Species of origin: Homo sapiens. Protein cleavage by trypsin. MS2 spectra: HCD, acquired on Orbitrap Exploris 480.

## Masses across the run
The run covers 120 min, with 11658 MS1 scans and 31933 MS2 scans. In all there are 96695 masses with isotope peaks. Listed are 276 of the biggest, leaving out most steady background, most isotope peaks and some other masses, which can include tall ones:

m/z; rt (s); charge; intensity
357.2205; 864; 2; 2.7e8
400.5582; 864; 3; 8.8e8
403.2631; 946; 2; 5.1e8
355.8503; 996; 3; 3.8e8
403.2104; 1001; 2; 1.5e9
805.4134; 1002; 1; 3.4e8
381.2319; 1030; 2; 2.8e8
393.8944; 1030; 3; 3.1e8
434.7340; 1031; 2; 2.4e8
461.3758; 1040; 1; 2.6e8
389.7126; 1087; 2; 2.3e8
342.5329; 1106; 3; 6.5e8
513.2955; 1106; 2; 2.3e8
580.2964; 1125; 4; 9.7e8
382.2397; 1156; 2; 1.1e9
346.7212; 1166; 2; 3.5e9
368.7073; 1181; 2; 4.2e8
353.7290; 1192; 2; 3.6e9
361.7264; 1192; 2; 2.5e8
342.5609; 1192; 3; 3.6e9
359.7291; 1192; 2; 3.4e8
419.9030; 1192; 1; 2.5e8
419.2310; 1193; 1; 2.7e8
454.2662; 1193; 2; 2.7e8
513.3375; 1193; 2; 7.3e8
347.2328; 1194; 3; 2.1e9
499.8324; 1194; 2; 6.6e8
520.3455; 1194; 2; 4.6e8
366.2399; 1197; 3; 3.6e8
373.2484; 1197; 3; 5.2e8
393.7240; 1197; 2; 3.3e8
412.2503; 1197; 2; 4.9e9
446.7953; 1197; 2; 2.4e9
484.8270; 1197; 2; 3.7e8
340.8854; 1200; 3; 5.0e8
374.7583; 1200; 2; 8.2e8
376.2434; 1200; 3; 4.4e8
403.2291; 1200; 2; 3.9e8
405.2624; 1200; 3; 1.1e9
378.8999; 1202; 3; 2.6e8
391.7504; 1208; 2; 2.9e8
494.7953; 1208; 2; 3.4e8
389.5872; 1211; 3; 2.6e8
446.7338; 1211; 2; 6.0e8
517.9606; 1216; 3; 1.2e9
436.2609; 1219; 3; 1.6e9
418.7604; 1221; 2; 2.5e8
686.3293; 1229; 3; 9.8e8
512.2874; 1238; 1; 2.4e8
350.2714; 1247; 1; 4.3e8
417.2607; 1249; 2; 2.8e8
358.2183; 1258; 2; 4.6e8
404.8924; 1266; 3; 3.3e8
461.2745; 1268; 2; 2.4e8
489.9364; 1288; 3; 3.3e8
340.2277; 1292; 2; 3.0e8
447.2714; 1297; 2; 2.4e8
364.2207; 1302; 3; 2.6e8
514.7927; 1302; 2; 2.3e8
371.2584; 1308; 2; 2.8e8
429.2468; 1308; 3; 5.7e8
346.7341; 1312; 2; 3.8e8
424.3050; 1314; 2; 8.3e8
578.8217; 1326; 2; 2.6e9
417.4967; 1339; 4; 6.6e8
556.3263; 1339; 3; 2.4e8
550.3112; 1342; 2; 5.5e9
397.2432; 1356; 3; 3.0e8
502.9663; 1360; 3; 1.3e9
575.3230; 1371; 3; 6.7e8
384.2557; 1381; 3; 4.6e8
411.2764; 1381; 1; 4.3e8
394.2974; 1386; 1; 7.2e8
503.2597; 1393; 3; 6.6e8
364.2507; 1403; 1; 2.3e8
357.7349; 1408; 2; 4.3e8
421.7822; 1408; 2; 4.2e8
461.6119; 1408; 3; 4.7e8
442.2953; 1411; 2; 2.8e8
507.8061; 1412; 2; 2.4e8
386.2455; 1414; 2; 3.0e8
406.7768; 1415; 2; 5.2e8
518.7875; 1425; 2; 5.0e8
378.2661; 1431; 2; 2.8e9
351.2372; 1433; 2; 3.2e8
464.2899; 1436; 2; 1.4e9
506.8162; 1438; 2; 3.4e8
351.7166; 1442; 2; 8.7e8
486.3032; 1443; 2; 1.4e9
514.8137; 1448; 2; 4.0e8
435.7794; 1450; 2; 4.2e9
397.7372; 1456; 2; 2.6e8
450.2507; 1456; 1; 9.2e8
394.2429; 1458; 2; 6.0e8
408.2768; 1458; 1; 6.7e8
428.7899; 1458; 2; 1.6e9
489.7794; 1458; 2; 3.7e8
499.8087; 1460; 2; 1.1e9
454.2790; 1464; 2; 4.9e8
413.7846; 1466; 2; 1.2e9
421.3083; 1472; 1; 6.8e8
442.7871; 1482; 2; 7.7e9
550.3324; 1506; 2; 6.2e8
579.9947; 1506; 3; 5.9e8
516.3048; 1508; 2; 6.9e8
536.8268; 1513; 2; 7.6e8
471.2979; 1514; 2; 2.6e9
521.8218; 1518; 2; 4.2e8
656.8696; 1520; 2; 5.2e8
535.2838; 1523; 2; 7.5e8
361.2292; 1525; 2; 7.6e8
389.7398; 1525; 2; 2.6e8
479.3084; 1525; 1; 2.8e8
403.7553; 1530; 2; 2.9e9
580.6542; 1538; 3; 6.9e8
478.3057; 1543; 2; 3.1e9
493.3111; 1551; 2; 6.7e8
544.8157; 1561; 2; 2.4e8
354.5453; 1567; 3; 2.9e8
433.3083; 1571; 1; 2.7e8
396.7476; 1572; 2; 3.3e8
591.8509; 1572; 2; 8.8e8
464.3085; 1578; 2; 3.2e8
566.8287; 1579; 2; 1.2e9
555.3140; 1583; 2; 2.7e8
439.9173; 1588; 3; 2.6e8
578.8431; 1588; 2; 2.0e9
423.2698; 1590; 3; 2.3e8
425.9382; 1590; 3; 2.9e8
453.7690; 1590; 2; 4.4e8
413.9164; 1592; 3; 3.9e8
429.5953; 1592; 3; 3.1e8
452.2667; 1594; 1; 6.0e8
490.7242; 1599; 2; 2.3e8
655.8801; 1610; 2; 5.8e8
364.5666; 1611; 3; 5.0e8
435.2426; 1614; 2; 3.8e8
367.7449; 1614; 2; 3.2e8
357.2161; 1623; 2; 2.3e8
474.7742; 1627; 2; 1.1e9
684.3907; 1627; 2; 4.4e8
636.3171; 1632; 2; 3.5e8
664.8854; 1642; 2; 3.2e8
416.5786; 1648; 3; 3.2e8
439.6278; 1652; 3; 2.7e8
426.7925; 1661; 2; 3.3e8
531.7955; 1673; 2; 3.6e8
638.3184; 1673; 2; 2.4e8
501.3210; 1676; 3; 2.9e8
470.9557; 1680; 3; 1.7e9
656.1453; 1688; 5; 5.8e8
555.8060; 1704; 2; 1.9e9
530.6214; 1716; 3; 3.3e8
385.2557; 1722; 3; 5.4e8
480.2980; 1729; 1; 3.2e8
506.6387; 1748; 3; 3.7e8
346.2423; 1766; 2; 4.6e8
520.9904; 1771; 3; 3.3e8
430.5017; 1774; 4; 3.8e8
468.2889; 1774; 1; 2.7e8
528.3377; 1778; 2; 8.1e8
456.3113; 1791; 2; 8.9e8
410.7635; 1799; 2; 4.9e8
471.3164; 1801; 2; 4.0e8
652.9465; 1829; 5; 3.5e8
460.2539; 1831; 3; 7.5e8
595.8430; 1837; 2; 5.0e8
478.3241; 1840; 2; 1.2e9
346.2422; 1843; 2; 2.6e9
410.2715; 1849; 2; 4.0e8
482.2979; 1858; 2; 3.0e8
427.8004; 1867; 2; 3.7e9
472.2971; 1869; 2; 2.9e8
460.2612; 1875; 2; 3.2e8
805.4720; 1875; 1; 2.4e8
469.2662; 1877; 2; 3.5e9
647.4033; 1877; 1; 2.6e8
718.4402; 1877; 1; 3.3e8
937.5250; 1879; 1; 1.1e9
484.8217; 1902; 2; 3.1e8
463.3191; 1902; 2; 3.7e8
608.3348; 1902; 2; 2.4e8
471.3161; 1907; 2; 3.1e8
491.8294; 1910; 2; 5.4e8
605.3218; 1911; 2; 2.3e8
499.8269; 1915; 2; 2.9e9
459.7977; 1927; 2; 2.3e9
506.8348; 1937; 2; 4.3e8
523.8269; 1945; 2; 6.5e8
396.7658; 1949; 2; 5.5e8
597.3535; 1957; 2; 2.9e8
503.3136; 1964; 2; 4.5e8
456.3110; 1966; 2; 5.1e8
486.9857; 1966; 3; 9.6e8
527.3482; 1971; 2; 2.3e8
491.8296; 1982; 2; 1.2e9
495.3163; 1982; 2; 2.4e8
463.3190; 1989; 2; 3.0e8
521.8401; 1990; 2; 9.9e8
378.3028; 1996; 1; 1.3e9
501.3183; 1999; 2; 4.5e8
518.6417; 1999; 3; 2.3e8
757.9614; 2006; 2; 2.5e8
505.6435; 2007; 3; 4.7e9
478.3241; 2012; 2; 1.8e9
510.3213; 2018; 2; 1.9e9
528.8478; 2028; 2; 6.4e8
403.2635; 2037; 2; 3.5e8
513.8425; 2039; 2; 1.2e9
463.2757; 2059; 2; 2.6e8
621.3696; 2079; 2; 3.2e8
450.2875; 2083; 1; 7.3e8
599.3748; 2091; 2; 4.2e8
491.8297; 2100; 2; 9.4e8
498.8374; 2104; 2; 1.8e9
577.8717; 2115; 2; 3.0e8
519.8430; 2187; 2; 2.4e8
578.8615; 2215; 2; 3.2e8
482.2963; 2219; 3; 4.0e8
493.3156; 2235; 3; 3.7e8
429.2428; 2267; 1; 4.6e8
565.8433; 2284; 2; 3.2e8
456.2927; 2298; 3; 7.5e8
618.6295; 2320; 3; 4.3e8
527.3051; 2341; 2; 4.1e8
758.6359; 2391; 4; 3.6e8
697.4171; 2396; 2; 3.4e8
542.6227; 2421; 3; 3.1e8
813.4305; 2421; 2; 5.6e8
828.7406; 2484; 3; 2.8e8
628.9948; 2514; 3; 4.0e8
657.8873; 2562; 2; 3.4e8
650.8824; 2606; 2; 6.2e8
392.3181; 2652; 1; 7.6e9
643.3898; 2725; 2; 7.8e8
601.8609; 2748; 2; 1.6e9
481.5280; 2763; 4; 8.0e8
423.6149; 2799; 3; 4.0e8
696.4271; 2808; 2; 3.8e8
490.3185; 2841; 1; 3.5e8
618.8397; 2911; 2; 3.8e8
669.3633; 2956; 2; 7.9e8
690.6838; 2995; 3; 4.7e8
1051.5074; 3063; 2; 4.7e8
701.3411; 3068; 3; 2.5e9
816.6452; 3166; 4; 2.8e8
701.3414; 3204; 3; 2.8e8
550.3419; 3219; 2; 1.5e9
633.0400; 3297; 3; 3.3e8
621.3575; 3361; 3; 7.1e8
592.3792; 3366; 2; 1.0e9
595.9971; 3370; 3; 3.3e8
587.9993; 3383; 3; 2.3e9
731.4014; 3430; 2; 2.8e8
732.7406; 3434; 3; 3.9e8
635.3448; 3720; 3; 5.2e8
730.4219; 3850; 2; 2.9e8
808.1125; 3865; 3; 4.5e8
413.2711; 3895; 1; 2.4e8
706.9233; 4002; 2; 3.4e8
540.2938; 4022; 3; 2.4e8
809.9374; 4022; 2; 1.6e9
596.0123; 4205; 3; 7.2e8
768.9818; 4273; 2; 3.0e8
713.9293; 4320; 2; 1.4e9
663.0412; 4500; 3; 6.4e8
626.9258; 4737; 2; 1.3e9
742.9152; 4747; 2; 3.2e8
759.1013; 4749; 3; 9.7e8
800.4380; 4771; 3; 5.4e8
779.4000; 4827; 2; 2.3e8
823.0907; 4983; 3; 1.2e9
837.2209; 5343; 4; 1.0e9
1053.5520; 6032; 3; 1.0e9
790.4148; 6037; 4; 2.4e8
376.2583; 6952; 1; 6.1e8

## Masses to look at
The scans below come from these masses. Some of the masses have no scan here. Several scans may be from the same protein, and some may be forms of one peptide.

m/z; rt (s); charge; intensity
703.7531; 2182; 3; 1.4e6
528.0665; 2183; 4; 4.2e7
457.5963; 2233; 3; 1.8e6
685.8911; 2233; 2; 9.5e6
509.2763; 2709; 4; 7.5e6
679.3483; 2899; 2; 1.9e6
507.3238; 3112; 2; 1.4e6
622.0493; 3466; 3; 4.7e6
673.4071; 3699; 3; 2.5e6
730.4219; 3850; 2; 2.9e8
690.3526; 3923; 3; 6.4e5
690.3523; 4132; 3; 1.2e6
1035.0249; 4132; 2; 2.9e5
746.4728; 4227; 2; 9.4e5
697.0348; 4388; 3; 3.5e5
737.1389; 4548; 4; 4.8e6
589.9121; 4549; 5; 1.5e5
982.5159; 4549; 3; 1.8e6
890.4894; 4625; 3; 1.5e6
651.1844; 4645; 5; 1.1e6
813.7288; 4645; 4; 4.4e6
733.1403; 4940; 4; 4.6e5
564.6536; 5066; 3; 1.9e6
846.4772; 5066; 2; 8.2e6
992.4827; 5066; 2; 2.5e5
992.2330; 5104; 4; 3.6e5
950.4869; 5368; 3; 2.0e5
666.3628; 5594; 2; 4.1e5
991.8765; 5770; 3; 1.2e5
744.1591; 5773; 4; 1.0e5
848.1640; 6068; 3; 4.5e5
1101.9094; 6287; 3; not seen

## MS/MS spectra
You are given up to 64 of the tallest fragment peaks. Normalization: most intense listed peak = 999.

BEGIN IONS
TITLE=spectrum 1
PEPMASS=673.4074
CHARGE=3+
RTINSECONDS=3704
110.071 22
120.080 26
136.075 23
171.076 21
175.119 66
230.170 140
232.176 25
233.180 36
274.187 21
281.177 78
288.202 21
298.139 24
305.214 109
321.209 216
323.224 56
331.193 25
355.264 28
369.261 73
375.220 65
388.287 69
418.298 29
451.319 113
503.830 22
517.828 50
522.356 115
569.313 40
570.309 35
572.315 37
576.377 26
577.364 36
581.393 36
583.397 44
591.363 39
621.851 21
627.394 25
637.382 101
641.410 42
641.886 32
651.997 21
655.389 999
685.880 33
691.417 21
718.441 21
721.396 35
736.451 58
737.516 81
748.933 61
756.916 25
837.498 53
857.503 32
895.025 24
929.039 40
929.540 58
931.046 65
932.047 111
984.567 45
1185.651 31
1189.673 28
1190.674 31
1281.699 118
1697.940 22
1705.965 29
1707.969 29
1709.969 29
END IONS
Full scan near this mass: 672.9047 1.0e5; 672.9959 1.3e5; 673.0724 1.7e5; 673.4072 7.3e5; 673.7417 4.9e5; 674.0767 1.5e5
Assignment: (tmtpro)-K(tmtpro)PAEFTVDAK(tmtpro)
Chance of being right: 0.99
Peak labels:
y1	451.319
y2	522.356
y3	637.382
y4	736.451
y5	837.498
y6	984.567
y9	1281.699
b1	737.516
b1^2+	369.261
b4^2+	517.828
b5^2+	591.363
b6^2+	641.886
b7^2+	691.417
b8^2+	748.933
y4-18	718.441
internal PAE	298.139
immonium F	120.080
whole tag	305.214

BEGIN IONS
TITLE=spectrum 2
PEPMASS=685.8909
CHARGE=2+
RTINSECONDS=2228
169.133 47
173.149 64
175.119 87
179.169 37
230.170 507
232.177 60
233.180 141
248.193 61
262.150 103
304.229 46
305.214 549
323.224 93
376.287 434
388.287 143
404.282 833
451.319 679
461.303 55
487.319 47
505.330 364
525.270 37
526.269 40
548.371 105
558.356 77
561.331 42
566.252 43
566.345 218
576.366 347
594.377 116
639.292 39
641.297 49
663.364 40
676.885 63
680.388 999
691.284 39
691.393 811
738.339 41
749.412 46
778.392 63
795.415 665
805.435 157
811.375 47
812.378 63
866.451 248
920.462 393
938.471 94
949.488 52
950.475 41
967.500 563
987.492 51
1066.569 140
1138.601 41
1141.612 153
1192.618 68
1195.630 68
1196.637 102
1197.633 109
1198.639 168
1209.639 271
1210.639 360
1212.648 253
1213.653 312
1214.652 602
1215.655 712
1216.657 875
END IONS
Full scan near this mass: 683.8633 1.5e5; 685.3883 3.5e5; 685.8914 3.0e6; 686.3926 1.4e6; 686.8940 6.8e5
Assignment: (tmtpro)-VTAN(deam)NDK(tmtpro)
Chance of being right: 0.99
Peak labels:
y1	451.319
y2	566.345
y3	680.388
y4	795.415
y5	866.451
y6	967.500
b1	404.282
b2	505.330
b3	576.366
b4	691.393
b5	805.435
b6	920.462
y3-17	663.364
y4-17	778.392
y6-18	949.488
y6-17	950.475
b2-18	487.319
b3-18	558.356
a1	376.287
a3	548.371
precursor-18^2+	676.885
whole tag	305.214

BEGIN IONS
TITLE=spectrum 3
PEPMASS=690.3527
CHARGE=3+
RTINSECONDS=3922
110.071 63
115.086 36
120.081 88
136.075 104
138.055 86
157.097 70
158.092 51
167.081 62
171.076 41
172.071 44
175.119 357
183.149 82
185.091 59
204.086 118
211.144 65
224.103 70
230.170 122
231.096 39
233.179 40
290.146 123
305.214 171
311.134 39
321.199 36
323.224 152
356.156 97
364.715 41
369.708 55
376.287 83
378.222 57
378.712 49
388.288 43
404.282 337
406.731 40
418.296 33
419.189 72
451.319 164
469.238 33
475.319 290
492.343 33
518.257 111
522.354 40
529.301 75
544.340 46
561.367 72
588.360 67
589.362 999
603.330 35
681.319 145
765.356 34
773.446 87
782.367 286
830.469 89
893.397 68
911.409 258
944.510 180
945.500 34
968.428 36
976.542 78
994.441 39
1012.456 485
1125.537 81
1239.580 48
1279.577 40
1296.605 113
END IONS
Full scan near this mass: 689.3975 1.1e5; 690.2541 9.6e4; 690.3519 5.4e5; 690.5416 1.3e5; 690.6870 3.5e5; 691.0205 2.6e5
Assignment: (tmtpro)-VANPSGNLTETYVQ(deam)DR
Chance of being right: 0.99
Peak labels:
y1	175.119
y2	290.146
y3	419.189
y4	518.257
y5	681.319
y6	782.367
y7	911.409
y8	1012.456
y9	1125.537
y10	1239.580
y11	1296.605
b1	404.282
b2	475.319
b3	589.362
b5	773.446
b6	830.469
b7	944.510
y1-17	158.092
y7-18	893.397
y8-18	994.441
y11-17	1279.577
a1	376.287
a3	561.367
internal PS-28	157.097
internal PS-18	167.081
internal GN	172.071
internal PS	185.091
internal TE	231.096
internal NPSG	356.156
internal PSGNL	469.238
immonium Y	136.075
whole tag	305.214

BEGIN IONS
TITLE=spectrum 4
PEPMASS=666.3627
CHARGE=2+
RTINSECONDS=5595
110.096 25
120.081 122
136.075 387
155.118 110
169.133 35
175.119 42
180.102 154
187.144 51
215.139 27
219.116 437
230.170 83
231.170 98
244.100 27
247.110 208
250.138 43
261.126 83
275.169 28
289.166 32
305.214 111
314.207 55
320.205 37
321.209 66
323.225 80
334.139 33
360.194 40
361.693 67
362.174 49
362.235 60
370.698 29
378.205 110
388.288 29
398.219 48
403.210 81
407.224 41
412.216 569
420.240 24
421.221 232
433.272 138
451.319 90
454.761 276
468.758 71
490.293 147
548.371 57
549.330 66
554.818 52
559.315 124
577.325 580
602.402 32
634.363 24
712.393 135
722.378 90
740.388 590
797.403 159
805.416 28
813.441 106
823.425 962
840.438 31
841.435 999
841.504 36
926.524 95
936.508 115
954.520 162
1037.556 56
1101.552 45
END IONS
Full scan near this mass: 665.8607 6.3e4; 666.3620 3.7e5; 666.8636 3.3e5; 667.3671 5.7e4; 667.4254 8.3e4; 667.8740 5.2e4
Assignment: (tmtpro)-GAGSYTIM(ox)VL
Chance of being right: 0.99
Peak labels:
y2	231.170
y3	378.205
b1	362.235
b2	433.272
b3	490.293
b4	577.325
b5	740.388
b6	841.435
b7	954.520
b8	1101.552
y3-64	314.207
y3-18	360.194
b4-18	559.315
b5-18	722.378
b6-18	823.425
b7-18	936.508
b8-64	1037.556
a4	549.330
a5	712.393
a6	813.441
a7	926.524
precursor-64^2+	634.363
internal TI-28	187.144
internal TI	215.139
internal M(ox)V-28	219.116
internal M(ox)V	247.110
internal IM(ox)	261.126
internal TIM(ox)	362.174
immonium Y	136.075
whole tag	305.214

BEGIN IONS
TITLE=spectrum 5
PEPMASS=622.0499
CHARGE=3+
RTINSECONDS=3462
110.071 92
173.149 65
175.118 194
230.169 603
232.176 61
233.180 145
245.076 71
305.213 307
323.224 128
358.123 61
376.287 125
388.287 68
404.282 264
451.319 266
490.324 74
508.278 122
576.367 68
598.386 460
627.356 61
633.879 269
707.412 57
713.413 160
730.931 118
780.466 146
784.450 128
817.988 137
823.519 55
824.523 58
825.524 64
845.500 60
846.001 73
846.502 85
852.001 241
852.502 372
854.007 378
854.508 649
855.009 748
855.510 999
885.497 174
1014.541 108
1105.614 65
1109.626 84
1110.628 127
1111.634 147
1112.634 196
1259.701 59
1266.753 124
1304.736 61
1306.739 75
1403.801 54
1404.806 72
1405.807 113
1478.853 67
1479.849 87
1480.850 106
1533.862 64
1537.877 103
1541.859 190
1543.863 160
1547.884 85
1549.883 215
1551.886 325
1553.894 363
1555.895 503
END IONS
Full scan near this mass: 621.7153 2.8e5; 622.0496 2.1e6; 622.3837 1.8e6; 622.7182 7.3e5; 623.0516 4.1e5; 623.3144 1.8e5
Assignment: (tmtpro)-VK(tmtpro)E(me)TADFK(tmtpro)
Chance of being right: 0.90
Peak labels:
y1	451.319
y2	598.386
y3	713.413
y4	784.450
y5	885.497
y7^2+	730.931
b1	404.282
b3^2+	490.324
b5^2+	576.367
b6	1266.753
b6^2+	633.879
b7^2+	707.412
a1	376.287
whole tag	305.213

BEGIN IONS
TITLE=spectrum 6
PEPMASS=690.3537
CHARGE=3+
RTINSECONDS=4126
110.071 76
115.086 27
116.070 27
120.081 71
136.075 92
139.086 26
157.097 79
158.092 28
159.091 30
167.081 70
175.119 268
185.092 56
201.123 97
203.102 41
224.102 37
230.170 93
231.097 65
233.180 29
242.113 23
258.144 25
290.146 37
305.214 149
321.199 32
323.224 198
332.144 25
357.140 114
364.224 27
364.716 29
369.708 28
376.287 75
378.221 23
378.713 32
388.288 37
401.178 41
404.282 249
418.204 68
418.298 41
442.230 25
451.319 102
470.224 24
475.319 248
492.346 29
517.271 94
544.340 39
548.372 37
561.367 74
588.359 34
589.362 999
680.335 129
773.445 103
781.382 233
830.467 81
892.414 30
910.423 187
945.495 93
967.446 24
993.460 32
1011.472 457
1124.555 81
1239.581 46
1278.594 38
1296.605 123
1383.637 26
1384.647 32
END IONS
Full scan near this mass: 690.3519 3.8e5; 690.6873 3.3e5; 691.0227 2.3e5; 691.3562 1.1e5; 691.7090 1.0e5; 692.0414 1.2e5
Same precursor as scan 3, but 3 min later. A modification may sit on another residue here, which would move the fragments between the two sites. Shared peaks include that scan's b2, b3, b5, b6, y1, y2, y10 and y11.
Assignment: (tmtpro)-VANPSGN(deam)LTETYVQDR
Chance of being right: 0.99
Peak labels:
y1	175.119
y2	290.146
y3	418.204
y4	517.271
y5	680.335
y6	781.382
y7	910.423
y8	1011.472
y9	1124.555
y10	1239.581
y11	1296.605
y12	1383.637
b1	404.282
b2	475.319
b3	589.362
b5	773.445
b6	830.467
b7	945.495
y1-17	158.092
y3-17	401.178
y7-18	892.414
y8-18	993.460
y11-18	1278.594
a1	376.287
a3	561.367
internal PS-28	157.097
internal PS-18	167.081
internal PS	185.092
internal TE-28	203.102
internal PSG-18	224.102
internal TE	231.097
internal PSG	242.113
internal TET	332.144
internal PSGN(deam)	357.140
internal PSGN(deam)L	470.224
immonium Y	136.075
whole tag	305.214
y12 iso1	1384.647

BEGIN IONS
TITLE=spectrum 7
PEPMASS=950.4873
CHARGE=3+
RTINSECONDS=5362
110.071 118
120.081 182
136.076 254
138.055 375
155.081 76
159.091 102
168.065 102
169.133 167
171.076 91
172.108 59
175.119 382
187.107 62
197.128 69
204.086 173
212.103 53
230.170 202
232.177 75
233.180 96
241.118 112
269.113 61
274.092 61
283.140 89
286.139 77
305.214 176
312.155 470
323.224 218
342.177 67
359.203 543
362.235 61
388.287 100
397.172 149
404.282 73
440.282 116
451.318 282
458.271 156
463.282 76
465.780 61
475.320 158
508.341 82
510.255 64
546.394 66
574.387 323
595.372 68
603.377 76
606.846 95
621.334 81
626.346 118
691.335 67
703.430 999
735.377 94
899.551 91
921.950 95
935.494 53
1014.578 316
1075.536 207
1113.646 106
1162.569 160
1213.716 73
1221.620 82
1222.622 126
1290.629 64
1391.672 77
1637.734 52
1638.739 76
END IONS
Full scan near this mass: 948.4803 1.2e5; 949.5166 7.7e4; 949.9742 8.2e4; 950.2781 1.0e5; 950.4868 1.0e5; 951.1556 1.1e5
Assignment: (tmtpro)-GLVEPVDVVDN(deam)ADGTQTVNYVPSR
Chance of being right: 0.70
Next best: (tmtpro)-GLVEPVDVVDNADGTQ(deam)TVNYVPSR [0.25]
The doubt is over which residue is modified.
Peak labels, assuming the first:
y1	175.119
y3	359.203
y4	458.271
y5	621.334
y6	735.377
y8	935.494
y11	1221.620
y15	1637.734
b1	362.235
b2	475.320
b3	574.387
b4	703.430
b6	899.551
b7	1014.578
b8	1113.646
y3-17	342.177
a3	546.394
internal PV-28	169.133
internal PV	197.128
internal PVD	312.155
immonium Y	136.076
whole tag	305.214
y15 iso1	1638.739

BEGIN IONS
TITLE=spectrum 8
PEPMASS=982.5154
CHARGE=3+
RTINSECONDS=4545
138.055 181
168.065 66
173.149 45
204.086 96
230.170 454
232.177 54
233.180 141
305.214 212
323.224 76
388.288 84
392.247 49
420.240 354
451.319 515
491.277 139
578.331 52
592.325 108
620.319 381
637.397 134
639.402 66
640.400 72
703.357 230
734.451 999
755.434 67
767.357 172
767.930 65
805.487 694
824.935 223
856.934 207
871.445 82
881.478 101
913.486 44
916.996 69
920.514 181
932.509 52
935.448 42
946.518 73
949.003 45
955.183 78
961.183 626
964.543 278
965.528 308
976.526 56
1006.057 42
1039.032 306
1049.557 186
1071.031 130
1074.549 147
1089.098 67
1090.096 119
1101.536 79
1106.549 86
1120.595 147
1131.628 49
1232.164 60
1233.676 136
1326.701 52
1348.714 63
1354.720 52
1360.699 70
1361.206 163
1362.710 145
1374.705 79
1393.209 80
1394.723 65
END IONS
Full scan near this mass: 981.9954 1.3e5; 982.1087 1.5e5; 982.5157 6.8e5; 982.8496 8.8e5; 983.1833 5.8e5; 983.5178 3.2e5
Assignment: (tmtpro)-DAEM(ox)PATEK(tmtpro)DLAEDAPWK(tmtpro)
Chance of being right: 0.99
Peak labels:
y1	451.319
y2	637.397
y3	734.451
y4	805.487
y5	920.514
y6	1049.557
y7	1120.595
y8	1233.676
y9	1348.714
y12^2+	1006.057
y14^2+	1090.096
b1	420.240
b2	491.277
b3	620.319
b4	767.357
b6	935.448
b10^2+	856.934
b12^2+	949.003
b14^2+	1071.031
b15^2+	1106.549
y11-18^2+	946.518
b4-64	703.357
b6-64	871.445
b8-64	1101.536
a1	392.247
a3	592.325
precursor-64^3+	961.183
whole tag	305.214

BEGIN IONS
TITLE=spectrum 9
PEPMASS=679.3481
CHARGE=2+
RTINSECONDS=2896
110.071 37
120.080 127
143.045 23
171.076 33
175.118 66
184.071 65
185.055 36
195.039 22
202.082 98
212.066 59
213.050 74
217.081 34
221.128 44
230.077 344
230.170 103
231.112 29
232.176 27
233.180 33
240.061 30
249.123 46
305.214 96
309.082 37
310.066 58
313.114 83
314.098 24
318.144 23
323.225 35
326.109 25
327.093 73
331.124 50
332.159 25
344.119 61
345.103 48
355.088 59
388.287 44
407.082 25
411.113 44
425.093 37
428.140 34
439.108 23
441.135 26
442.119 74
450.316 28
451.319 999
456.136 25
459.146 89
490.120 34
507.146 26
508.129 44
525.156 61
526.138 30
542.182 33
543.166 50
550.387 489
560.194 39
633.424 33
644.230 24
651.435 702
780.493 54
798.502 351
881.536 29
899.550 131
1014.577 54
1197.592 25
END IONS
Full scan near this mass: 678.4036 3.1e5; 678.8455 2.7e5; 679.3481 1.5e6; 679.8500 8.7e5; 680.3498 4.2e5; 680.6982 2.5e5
Assignment: NDNDTFTVK(tmtpro)
Chance of being right: 0.99
Peak labels:
y1	451.319
y2	550.387
y3	651.435
y4	798.502
y5	899.550
y6	1014.577
b2	230.077
b3	344.119
b4	459.146
b5	560.194
y3-18	633.424
y4-18	780.493
y5-18	881.536
b2-18	212.066
b2-17	213.050
b3-18	326.109
b3-17	327.093
b4-18	441.135
b4-17	442.119
b5-18	542.182
b5-17	543.166
a2	202.082
internal DT	217.081
internal TF-28	221.128
internal TF-18	231.112
internal TF	249.123
internal NDT-18	313.114
internal NDT	331.124
internal DND	345.103
immonium F	120.080
whole tag	305.214

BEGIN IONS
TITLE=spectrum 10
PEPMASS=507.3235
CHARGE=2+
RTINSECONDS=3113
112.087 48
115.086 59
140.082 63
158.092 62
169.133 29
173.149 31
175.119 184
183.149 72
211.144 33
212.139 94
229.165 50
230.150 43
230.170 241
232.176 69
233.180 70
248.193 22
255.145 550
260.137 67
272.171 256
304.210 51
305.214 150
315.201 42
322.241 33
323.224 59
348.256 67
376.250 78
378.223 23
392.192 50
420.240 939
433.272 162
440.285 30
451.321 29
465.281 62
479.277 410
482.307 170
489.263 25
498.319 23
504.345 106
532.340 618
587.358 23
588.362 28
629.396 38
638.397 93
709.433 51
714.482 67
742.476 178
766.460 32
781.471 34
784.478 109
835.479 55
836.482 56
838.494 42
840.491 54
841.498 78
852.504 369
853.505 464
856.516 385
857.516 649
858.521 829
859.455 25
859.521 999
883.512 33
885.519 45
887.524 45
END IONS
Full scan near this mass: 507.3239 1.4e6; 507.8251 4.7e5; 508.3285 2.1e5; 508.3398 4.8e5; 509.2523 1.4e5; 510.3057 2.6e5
Assignment: (tmtpro)-AGVPIPR
Chance of being right: 0.99
Peak labels:
y1	175.119
y2	272.171
y4	482.307
y6	638.397
b1	376.250
b2	433.272
b3	532.340
b4	629.396
b5	742.476
y1-17	158.092
y2-17	255.145
y4-17	465.281
a1	348.256
a3	504.345
a5	714.482
precursor-18^2+	498.319
immonium R-17	112.087
whole tag	305.214

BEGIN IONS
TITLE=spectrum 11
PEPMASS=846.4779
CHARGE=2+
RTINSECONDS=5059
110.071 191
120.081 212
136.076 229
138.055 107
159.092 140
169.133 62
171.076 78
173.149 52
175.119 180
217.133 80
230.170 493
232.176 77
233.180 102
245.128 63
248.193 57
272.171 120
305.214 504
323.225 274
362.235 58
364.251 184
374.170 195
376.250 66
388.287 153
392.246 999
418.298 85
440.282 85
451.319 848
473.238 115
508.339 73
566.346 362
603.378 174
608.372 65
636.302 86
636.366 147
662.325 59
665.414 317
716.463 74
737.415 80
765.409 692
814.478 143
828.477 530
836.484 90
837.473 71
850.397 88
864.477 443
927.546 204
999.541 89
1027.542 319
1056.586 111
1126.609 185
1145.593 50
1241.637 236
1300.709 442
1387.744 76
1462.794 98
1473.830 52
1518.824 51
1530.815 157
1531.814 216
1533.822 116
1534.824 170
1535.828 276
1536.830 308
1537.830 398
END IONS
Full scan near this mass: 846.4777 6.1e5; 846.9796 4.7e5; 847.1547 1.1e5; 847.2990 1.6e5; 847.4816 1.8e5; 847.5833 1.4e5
Assignment: (tmtpro)-SPFEVYVDK(tmtpro)
Chance of being right: 0.99
Peak labels:
y1	451.319
y2	566.346
y3	665.414
y4	828.477
y5	927.546
y6	1056.586
y8	1300.709
b1	392.246
b3	636.366
b4	765.409
b5	864.477
b6	1027.542
b7	1126.609
b8	1241.637
a1	364.251
a3	608.372
a4	737.415
a5	836.484
a6	999.541
precursor-18^2+	837.473
internal PF-28	217.133
internal PF	245.128
internal PFE	374.170
internal PFEV	473.238
internal PFEVY	636.302
immonium F	120.081
immonium Y	136.076
whole tag	305.214

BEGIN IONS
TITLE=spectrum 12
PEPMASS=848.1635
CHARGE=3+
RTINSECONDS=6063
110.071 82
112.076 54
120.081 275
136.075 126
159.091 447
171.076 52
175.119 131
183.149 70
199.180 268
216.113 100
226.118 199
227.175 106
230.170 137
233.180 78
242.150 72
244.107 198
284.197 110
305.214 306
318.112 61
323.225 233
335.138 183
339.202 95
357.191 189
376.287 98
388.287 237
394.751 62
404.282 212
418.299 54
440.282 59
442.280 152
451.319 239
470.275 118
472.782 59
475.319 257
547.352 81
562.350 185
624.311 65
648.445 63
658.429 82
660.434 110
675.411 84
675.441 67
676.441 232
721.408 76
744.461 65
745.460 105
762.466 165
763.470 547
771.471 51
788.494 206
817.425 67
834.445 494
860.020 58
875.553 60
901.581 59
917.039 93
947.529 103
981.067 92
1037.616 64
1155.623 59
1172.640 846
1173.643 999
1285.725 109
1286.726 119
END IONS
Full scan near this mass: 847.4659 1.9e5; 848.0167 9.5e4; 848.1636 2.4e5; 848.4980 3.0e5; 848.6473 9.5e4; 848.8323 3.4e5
Assignment: LLGWIQNK(tmtpro)LPQLPITNFSR
Chance of being right: 0.99
Peak labels:
y1	175.119
y5	624.311
y7	834.445
y8	947.529
y10	1172.640
y11	1285.725
b2	227.175
b3	284.197
b4	470.275
y7-17	817.425
y10-17	1155.623
a2	199.180
a4	442.280
internal LPQ	339.202
internal LGW	357.191
internal NK(tmtpro)L	660.434
internal QNK(tmtpro)	675.411
internal IQNK(tmtpro)	788.494
immonium F	120.081
immonium W	159.091
whole tag	305.214
y10 iso1	1173.643
y11 iso1	1286.726

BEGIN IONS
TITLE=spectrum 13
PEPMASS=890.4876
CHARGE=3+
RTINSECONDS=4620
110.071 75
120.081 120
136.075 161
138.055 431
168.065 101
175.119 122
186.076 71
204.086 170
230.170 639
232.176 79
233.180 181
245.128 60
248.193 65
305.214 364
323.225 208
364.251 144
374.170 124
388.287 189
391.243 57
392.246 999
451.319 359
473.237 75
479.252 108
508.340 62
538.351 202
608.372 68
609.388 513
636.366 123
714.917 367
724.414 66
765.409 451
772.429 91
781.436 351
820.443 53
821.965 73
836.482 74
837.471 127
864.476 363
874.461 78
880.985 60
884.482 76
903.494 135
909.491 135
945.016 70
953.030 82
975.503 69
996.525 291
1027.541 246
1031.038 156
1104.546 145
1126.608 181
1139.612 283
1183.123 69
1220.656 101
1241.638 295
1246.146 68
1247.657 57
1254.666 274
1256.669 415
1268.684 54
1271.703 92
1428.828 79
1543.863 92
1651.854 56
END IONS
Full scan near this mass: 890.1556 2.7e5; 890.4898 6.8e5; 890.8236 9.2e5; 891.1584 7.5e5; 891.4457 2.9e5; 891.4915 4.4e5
Relative to scan 11, this peptide measures about 977.50 Da heavier. The peaks in common include that scan's b1, b3, b4, b5, b6, b7, b8 and y1. Shifted by that mass: that scan's y2 to 1543.863 (y9 here).
Assignment: (tmtpro)-SPFEVYVDK(tmtpro)SQGDASK(tmtpro)
Chance of being right: 0.99
Peak labels:
y1	451.319
y2	538.351
y3	609.388
y4	724.414
y5	781.436
y6	909.491
y7	996.525
y8	1428.828
y8^2+	714.917
y9	1543.863
y9^2+	772.429
y10^2+	821.965
y11^2+	903.494
y12^2+	953.030
y15^2+	1139.612
b1	392.246
b3	636.366
b4	765.409
b5	864.476
b6	1027.541
b7	1126.608
b8	1241.638
b9^2+	837.471
b10^2+	880.985
b11^2+	945.016
b13^2+	1031.038
a1	364.251
a3	608.372
a5	836.482
precursor-18^3+	884.482
internal PF	245.128
internal PFE	374.170
internal PFEV	473.237
immonium F	120.081
immonium Y	136.075
whole tag	305.214

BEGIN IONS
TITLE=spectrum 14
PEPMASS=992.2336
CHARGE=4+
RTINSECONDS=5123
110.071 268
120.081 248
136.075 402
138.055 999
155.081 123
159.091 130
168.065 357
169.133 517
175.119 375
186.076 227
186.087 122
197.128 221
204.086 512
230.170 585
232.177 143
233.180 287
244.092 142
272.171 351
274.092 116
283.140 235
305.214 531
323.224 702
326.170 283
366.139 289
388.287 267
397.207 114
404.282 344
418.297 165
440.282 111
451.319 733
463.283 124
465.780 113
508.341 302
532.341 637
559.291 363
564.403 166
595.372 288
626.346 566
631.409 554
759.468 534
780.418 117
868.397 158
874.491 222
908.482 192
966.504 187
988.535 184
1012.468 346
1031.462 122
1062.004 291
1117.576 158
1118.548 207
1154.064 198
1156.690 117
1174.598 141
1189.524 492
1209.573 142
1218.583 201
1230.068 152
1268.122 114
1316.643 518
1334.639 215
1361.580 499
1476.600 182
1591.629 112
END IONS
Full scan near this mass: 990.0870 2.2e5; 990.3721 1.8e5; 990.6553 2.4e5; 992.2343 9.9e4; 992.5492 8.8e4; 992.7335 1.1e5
Assignment: (tmtpro)-VQVQDNEGC(cam)PVEALVK(tmtpro)DN(deam)GN(deam)GTYSC(cam)SYVPR
Chance of being right: 0.99
Peak labels:
y1	175.119
y2	272.171
y7	868.397
y8	1031.462
y10	1189.524
y12	1361.580
y13	1476.600
y14	1591.629
y15^2+	1012.468
y16^2+	1062.004
y17^2+	1118.548
y18^2+	1154.064
y19^2+	1218.583
y20^2+	1268.122
y21^2+	1316.643
b1	404.282
b2	532.341
b3	631.409
b4	759.468
b5	874.491
b6	988.535
b7	1117.576
b8	1174.598
b9	1334.639
y19-18^2+	1209.573
internal PV-28	169.133
internal PV	197.128
internal QD	244.092
internal PVE	326.170
internal PVEA	397.207
immonium Y	136.075
whole tag	305.214

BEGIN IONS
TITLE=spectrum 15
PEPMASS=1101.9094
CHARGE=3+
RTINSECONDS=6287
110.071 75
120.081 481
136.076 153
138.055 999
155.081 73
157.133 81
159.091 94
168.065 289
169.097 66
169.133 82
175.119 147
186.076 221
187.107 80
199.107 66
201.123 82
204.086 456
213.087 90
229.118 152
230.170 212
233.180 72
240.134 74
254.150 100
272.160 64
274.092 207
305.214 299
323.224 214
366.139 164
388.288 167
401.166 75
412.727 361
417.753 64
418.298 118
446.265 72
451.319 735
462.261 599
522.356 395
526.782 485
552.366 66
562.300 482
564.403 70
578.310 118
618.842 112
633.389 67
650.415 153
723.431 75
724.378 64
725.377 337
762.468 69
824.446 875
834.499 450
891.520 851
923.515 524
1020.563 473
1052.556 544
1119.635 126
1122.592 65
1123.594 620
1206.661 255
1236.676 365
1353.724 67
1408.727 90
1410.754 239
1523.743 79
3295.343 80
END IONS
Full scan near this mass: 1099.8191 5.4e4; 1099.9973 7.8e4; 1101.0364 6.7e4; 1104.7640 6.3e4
Assignment: (tmtpro)-SADFVVEAIGDDVGTLGFSVEGPSQAK(tmtpro)
Chance of being right: 0.99
Peak labels:
y1	451.319
y2	522.356
y3	650.415
y5	834.499
y5^2+	417.753
y6	891.520
y6^2+	446.265
y7	1020.563
y8	1119.635
y9	1206.661
y10	1353.724
y11	1410.754
b3	578.310
b4	725.377
b5	824.446
b6	923.515
b7	1052.556
b8	1123.594
b9	1236.676
b11	1408.727
b12	1523.743
y3-17	633.389
internal GP	155.081
internal SV-18	169.097
internal SV	187.107
internal VE-28	201.123
internal VE	229.118
internal GTL-18	254.150
internal GTL	272.160
internal IGDD	401.166
immonium F	120.081
whole tag	305.214

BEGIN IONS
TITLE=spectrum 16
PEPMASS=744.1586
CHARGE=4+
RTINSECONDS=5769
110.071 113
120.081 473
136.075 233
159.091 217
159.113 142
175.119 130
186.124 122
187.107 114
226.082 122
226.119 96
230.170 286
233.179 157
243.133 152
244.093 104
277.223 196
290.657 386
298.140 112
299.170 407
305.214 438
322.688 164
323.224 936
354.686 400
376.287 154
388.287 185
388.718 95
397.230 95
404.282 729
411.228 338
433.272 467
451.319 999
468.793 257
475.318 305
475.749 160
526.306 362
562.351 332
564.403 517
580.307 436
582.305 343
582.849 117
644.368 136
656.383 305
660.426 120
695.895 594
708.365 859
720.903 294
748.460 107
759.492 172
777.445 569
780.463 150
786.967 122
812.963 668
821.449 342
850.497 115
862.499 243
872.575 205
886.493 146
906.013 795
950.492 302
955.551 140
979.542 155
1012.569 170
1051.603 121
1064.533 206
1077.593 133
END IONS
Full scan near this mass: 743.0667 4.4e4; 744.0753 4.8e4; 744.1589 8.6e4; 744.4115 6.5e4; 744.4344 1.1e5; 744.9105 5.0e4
Assignment: (tmtpro)-QM(ox)QLENVSVALEFLDRESIK(tmtpro)
Chance of being right: 0.99
Peak labels:
y1	451.319
y2	564.403
y5^2+	468.793
y6	1051.603
y6^2+	526.306
y7^2+	582.849
y8^2+	656.383
y9^2+	720.903
y10^2+	777.445
y11^2+	812.963
y12^2+	862.499
y13^2+	906.013
y14^2+	955.551
y15^2+	1012.569
b1	433.272
b2	580.307
b3	708.365
b4	821.449
b5	950.492
b6	1064.533
b3-64	644.368
b5-64	886.493
internal VS-28	159.113
internal VS	187.107
internal EN-18	226.082
internal LE	243.133
internal EN	244.093
immonium F	120.081
whole tag	305.214

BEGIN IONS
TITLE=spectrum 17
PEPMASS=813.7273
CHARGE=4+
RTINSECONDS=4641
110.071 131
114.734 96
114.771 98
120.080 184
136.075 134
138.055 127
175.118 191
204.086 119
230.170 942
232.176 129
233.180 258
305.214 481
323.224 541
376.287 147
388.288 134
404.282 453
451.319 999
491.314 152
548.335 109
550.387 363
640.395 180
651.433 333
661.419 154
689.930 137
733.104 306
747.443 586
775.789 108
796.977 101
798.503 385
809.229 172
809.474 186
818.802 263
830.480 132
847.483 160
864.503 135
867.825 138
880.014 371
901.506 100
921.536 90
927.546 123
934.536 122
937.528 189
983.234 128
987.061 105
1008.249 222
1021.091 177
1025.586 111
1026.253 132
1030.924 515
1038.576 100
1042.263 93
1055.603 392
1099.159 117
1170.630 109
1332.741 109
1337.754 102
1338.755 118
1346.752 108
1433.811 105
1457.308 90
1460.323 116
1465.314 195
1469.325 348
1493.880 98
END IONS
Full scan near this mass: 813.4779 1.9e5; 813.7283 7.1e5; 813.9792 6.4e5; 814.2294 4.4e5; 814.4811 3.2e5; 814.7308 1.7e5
Assignment: (tmtpro)-VSGLGEK(tmtpro)VDVGK(tmtpro)DQEFTVK(tmtpro)
Chance of being right: 0.99
Peak labels:
y1	451.319
y2	550.387
y3	651.433
y4	798.503
y5	927.546
y6	1055.603
y7	1170.630
y9^2+	830.480
y10^2+	880.014
y11^2+	937.528
y12^2+	987.061
y15^3+	864.503
b1	404.282
b2	491.314
b3	548.335
b4	661.419
b6	847.483
b7^2+	640.395
b8^2+	689.930
b9	1493.880
b9^2+	747.443
b10^2+	796.977
b13^2+	1099.159
b13^3+	733.104
b14^3+	775.789
b15^3+	818.802
b16^3+	867.825
b17^3+	901.506
b18^3+	934.536
y6-17	1038.576
a1	376.287
precursor-18^4+	809.229
precursor-17^4+	809.474
immonium F	120.080
whole tag	305.214

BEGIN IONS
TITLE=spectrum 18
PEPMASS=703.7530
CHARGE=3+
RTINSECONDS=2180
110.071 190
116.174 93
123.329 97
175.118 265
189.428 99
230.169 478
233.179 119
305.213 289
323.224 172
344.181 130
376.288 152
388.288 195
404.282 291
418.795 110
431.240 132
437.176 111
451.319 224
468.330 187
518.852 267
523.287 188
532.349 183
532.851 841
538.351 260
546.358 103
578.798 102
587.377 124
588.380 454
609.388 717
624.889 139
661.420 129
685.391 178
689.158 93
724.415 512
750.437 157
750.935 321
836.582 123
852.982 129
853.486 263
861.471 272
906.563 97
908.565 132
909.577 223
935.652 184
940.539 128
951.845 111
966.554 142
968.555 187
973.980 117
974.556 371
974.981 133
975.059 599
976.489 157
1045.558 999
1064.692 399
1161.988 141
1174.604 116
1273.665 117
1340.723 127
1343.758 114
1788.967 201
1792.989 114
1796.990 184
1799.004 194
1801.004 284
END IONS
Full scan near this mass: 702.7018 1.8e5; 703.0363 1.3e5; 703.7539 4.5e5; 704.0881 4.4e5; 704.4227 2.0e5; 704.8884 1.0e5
Assignment: (tmtpro)-VK(tmtpro)VEPSHDASK(tmtpro)
Chance of being right: 0.99
Peak labels:
y1	451.319
y2	538.351
y3	609.388
y4	724.415
y5	861.471
y5^2+	431.240
y7	1045.558
y7^2+	523.287
y8	1174.604
y9	1273.665
y10^2+	853.486
b1	404.282
b2	836.582
b2^2+	418.795
b3	935.652
b3^2+	468.330
b4	1064.692
b4^2+	532.851
b6^2+	624.889
b8^2+	750.935
y8-18^2+	578.798
a1	376.288
internal PSHD	437.176
internal K(tmtpro)VE	661.420
immonium H	110.071
whole tag	305.213

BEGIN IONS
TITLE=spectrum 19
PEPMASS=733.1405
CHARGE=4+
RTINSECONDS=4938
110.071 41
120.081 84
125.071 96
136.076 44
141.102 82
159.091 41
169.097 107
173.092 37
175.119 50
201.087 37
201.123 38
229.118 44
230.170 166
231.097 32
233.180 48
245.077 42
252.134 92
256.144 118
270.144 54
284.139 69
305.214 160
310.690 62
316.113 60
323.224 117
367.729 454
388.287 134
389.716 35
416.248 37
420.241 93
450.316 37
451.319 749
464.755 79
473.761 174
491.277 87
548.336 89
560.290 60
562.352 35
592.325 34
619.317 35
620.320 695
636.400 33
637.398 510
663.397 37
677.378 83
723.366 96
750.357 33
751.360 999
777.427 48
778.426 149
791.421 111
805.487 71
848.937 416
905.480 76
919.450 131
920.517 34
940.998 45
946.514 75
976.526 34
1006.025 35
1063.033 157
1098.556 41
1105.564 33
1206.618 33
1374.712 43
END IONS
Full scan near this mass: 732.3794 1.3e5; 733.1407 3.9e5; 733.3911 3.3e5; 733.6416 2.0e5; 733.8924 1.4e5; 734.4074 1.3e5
Compared with scan 8, the neutral mass is about 15.99 Da lighter. The peaks in common include that scan's b1, b2, b3, y1, y2, y4 and y5. Shifted by that mass, divided by the ion's charge: that scan's b4 to 751.360, b6 to 919.450, b10^2+ to 848.937, b12^2+ to 940.998, b14^2+ to 1063.033.
Assignment: (tmtpro)-DAEMPATEK(tmtpro)DLAEDAPWK(tmtpro)
Chance of being right: 0.99
Peak labels:
y1	451.319
y2	637.398
y3^2+	367.729
y4	805.487
y5	920.517
b1	420.241
b2	491.277
b3	620.320
b4	751.360
b6	919.450
b9^2+	791.421
b10^2+	848.937
b11^2+	905.480
b12^2+	940.998
b14^2+	1063.033
b15^2+	1098.556
y2-17^2+	310.690
y11-18^2+	946.514
a3	592.325
a4	723.366
internal PA-28	141.102
internal PA	169.097
internal AT	173.092
internal AE	201.087
internal DL-28	201.123
internal DL	229.118
internal TE	231.097
internal ED	245.077
internal PAT-18	252.134
internal PW-28	256.144
internal PAT	270.144
internal PW	284.139
internal AED	316.113
internal K(tmtpro)D	548.336
internal EK(tmtpro)	562.352
internal TEK(tmtpro)	663.397
internal EK(tmtpro)D	677.378
internal TEK(tmtpro)D	778.426
immonium W	159.091
whole tag	305.214

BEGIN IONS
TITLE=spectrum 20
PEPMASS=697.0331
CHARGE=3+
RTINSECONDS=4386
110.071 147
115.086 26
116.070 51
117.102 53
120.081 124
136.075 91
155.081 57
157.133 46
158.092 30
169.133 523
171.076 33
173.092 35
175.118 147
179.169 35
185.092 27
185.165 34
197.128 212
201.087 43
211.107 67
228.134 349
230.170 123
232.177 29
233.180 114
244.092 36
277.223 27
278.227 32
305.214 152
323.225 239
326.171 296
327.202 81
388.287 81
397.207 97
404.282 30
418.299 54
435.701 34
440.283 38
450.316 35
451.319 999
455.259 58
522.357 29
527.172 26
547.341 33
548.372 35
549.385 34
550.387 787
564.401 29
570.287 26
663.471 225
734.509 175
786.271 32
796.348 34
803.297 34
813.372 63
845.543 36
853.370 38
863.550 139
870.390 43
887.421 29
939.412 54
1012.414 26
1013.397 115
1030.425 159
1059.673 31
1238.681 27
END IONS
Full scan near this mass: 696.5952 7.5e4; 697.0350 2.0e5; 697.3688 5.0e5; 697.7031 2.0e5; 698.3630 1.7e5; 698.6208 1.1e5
Assignment: VQVQDNEGC(cam)PVEALVK(tmtpro)
Chance of being right: 0.99
Peak labels:
y1	451.319
y2	550.387
y3	663.471
y4	734.509
y5	863.550
y7	1059.673
b2	228.134
b3	327.202
b4	455.259
b5	570.287
b7	813.372
b8	870.390
b9	1030.425
y5-18	845.543
b2-17	211.107
b7-17	796.348
b8-17	853.370
b9-18	1012.414
b9-17	1013.397
internal PV-28	169.133
internal EA-28	173.092
internal PV	197.128
internal EA	201.087
internal QD	244.092
internal PVE	326.171
internal PVEA	397.207
whole tag	305.214

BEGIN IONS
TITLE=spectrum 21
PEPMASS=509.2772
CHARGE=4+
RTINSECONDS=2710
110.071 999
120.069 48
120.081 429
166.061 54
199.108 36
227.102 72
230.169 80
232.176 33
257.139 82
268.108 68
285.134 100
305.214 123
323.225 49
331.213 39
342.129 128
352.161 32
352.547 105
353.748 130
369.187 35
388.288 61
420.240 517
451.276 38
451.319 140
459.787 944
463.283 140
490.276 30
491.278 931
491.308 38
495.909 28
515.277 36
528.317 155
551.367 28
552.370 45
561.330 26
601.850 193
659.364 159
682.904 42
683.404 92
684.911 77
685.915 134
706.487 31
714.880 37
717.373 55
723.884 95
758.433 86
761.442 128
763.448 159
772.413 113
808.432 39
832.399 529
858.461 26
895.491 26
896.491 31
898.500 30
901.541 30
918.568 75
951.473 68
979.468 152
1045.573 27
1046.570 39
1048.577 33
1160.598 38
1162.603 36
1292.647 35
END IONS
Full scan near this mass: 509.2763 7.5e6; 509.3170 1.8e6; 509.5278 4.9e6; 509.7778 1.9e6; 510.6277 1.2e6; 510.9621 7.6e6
Assignment: (tmtpro)-DAPQ(deam)DFHPDRVK(tmtpro)
Chance of being right: 0.99
Peak labels:
y1	451.319
y3	706.487
y3^2+	353.748
y5	918.568
y5^2+	459.787
y6^2+	528.317
y6^3+	352.547
y7^2+	601.850
y8^2+	659.364
y9^2+	723.884
y10^2+	772.413
y10^3+	515.277
b1	420.240
b2	491.278
b4	717.373
b5	832.399
b6	979.468
y5-17	901.541
y5-17^2+	451.276
y9-18^2+	714.880
a2	463.283
a6	951.473
internal PQ(deam)-28	199.108
internal PQ(deam)	227.102
internal FH-28	257.139
internal FH	285.134
internal PQ(deam)D	342.129
internal PDR	369.187
immonium H	110.071
immonium F	120.081
whole tag	305.214

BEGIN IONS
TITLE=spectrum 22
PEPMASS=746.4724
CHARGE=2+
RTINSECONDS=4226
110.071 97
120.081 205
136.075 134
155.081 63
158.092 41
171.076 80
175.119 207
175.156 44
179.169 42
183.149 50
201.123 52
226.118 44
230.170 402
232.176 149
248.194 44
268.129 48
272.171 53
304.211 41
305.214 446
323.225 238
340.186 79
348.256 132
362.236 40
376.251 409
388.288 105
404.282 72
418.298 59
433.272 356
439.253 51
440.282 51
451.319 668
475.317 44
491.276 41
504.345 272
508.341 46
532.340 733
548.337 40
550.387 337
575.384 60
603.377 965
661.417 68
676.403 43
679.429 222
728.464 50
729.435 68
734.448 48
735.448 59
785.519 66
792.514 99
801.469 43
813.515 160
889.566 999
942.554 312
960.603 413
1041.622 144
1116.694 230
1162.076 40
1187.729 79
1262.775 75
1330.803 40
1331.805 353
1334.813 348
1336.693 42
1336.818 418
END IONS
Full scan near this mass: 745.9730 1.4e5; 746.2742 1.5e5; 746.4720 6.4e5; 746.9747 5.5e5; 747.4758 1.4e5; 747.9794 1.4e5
Assignment: (tmtpro)-AGVAPLQ(deam)VK(tmtpro)
Chance of being right: 0.99
Peak labels:
y1	451.319
y2	550.387
y3	679.429
y4	792.514
y5	889.566
y6	960.603
y8	1116.694
b1	376.251
b2	433.272
b3	532.340
b4	603.377
b6	813.515
b7	942.554
b8	1041.622
y3-18	661.417
a1	348.256
a3	504.345
a4	575.384
a6	785.519
internal PLQ(deam)	340.186
internal PLQ(deam)V	439.253
whole tag	305.214

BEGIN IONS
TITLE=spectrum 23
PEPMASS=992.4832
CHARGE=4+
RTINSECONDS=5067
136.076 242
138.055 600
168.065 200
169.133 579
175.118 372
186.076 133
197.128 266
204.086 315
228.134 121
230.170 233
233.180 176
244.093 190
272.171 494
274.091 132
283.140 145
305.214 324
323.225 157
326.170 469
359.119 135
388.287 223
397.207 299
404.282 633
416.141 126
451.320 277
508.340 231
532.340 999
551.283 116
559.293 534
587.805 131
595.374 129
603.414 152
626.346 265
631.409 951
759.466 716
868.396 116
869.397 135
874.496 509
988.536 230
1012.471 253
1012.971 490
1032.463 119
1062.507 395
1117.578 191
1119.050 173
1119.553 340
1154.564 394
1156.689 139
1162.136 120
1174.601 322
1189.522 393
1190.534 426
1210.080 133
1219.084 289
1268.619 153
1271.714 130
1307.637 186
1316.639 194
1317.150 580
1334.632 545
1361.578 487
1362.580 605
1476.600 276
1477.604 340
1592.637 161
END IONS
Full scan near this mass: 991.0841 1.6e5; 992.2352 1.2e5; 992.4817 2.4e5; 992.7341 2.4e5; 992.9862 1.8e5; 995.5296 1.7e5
Assignment: (tmtpro)-VQVQDNEGC(cam)PVEALVK(tmtpro)DNGN(deam)GTYSC(cam)SYVPR picked at isotope +2
Chance of being right: 0.85
Next best: (tmtpro)-VQVQDNEGC(cam)PVEALVK(tmtpro)DN(deam)GNGTYSC(cam)SYVPR picked at isotope +2 [0.05]
Peak labels, assuming the first:
y1	175.118
y2	272.171
y7	868.396
y10	1189.522
y12	1361.578
b1	404.282
b2	532.340
b3	631.409
b4	759.466
b5	874.496
b6	988.536
b7	1117.578
b8	1174.601
b9	1334.632
y21-17^2+	1307.637
a3	603.414
internal PVE	326.170
internal DNE	359.119
internal PVEA	397.207
internal DNEG	416.141
immonium Y	136.076
whole tag	305.214
y7 iso1	869.397
y10 iso1	1190.534
y12 iso1	1362.580

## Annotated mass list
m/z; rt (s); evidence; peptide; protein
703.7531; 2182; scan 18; (tmtpro)-VK(tmtpro)VEPSHDASK(tmtpro); FLNA
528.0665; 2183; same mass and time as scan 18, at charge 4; (tmtpro)-VK(tmtpro)VEPSHDASK(tmtpro); FLNA
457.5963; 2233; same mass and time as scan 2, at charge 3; (tmtpro)-VTAN(deam)NDK(tmtpro); FLNA
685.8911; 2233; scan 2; (tmtpro)-VTAN(deam)NDK(tmtpro); FLNA
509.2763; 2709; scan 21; (tmtpro)-DAPQ(deam)DFHPDRVK(tmtpro); FLNA
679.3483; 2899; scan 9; NDNDTFTVK(tmtpro); FLNA (or a close relative)
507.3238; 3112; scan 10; (tmtpro)-AGVPIPR; FLNA
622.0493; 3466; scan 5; (tmtpro)-VK(tmtpro)E(me)TADFK(tmtpro); FLNA
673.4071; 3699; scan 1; (tmtpro)-K(tmtpro)PAEFTVDAK(tmtpro); FLNA
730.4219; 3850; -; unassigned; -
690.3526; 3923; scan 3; (tmtpro)-VANPSGNLTETYVQ(deam)DR; FLNA
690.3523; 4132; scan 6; (tmtpro)-VANPSGN(deam)LTETYVQDR; FLNA
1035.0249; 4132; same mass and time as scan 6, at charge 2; (tmtpro)-VANPSGN(deam)LTETYVQDR; FLNA
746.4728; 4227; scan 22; (tmtpro)-AGVAPLQ(deam)VK(tmtpro); FLNA
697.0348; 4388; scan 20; VQVQDNEGC(cam)PVEALVK(tmtpro); FLNA
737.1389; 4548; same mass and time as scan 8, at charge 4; (tmtpro)-DAEM(ox)PATEK(tmtpro)DLAEDAPWK(tmtpro); FLNA
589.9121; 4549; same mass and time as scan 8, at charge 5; (tmtpro)-DAEM(ox)PATEK(tmtpro)DLAEDAPWK(tmtpro); FLNA
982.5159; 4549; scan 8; (tmtpro)-DAEM(ox)PATEK(tmtpro)DLAEDAPWK(tmtpro); FLNA
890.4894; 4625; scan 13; (tmtpro)-SPFEVYVDK(tmtpro)SQGDASK(tmtpro); FLNA
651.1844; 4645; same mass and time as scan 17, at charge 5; (tmtpro)-VSGLGEK(tmtpro)VDVGK(tmtpro)DQEFTVK(tmtpro); FLNA
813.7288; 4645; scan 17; (tmtpro)-VSGLGEK(tmtpro)VDVGK(tmtpro)DQEFTVK(tmtpro); FLNA
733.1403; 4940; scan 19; (tmtpro)-DAEMPATEK(tmtpro)DLAEDAPWK(tmtpro); FLNA
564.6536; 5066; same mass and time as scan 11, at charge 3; (tmtpro)-SPFEVYVDK(tmtpro); FLNA
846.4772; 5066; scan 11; (tmtpro)-SPFEVYVDK(tmtpro); FLNA
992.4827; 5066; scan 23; (tmtpro)-VQVQDNEGC(cam)PVEALVK(tmtpro)DNGN(deam)GTYSC(cam)SYVPR picked at isotope +2; FLNA
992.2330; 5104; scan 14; (tmtpro)-VQVQDNEGC(cam)PVEALVK(tmtpro)DN(deam)GN(deam)GTYSC(cam)SYVPR; FLNA
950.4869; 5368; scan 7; (tmtpro)-GLVEPVDVVDN(deam)ADGTQTVNYVPSR (site uncertain); FLNA
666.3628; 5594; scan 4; (tmtpro)-GAGSYTIM(ox)VL; FLNA
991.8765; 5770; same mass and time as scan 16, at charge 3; (tmtpro)-QM(ox)QLENVSVALEFLDRESIK(tmtpro); FLNA (or a close relative)
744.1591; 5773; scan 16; (tmtpro)-QM(ox)QLENVSVALEFLDRESIK(tmtpro); FLNA (or a close relative)
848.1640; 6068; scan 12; LLGWIQNK(tmtpro)LPQLPITNFSR; FLNA
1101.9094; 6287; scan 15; (tmtpro)-SADFVVEAIGDDVGTLGFSVEGPSQAK(tmtpro); FLNA

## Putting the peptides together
- Scans 1, 2, 3, 4, 5, 6, 7, 8, 9, 10, 11, 12, 13, 14, 15, 16, 17, 18, 19, 20, 21, 22 and 23: 20 peptides of Filamin-A (FLNA, P21333). These scans cover residues 25-42, 101-120, 172-190, 332-338, 368-383, 461-467, 497-504, 594-620, 665-676, 691-700, 709-738, 829-837, 842-851, 864-874, 976-994, 1297-1312, 1478-1486 and 1492-1515 of its 2647 residues. 2 of the peptides could also come from a close relative.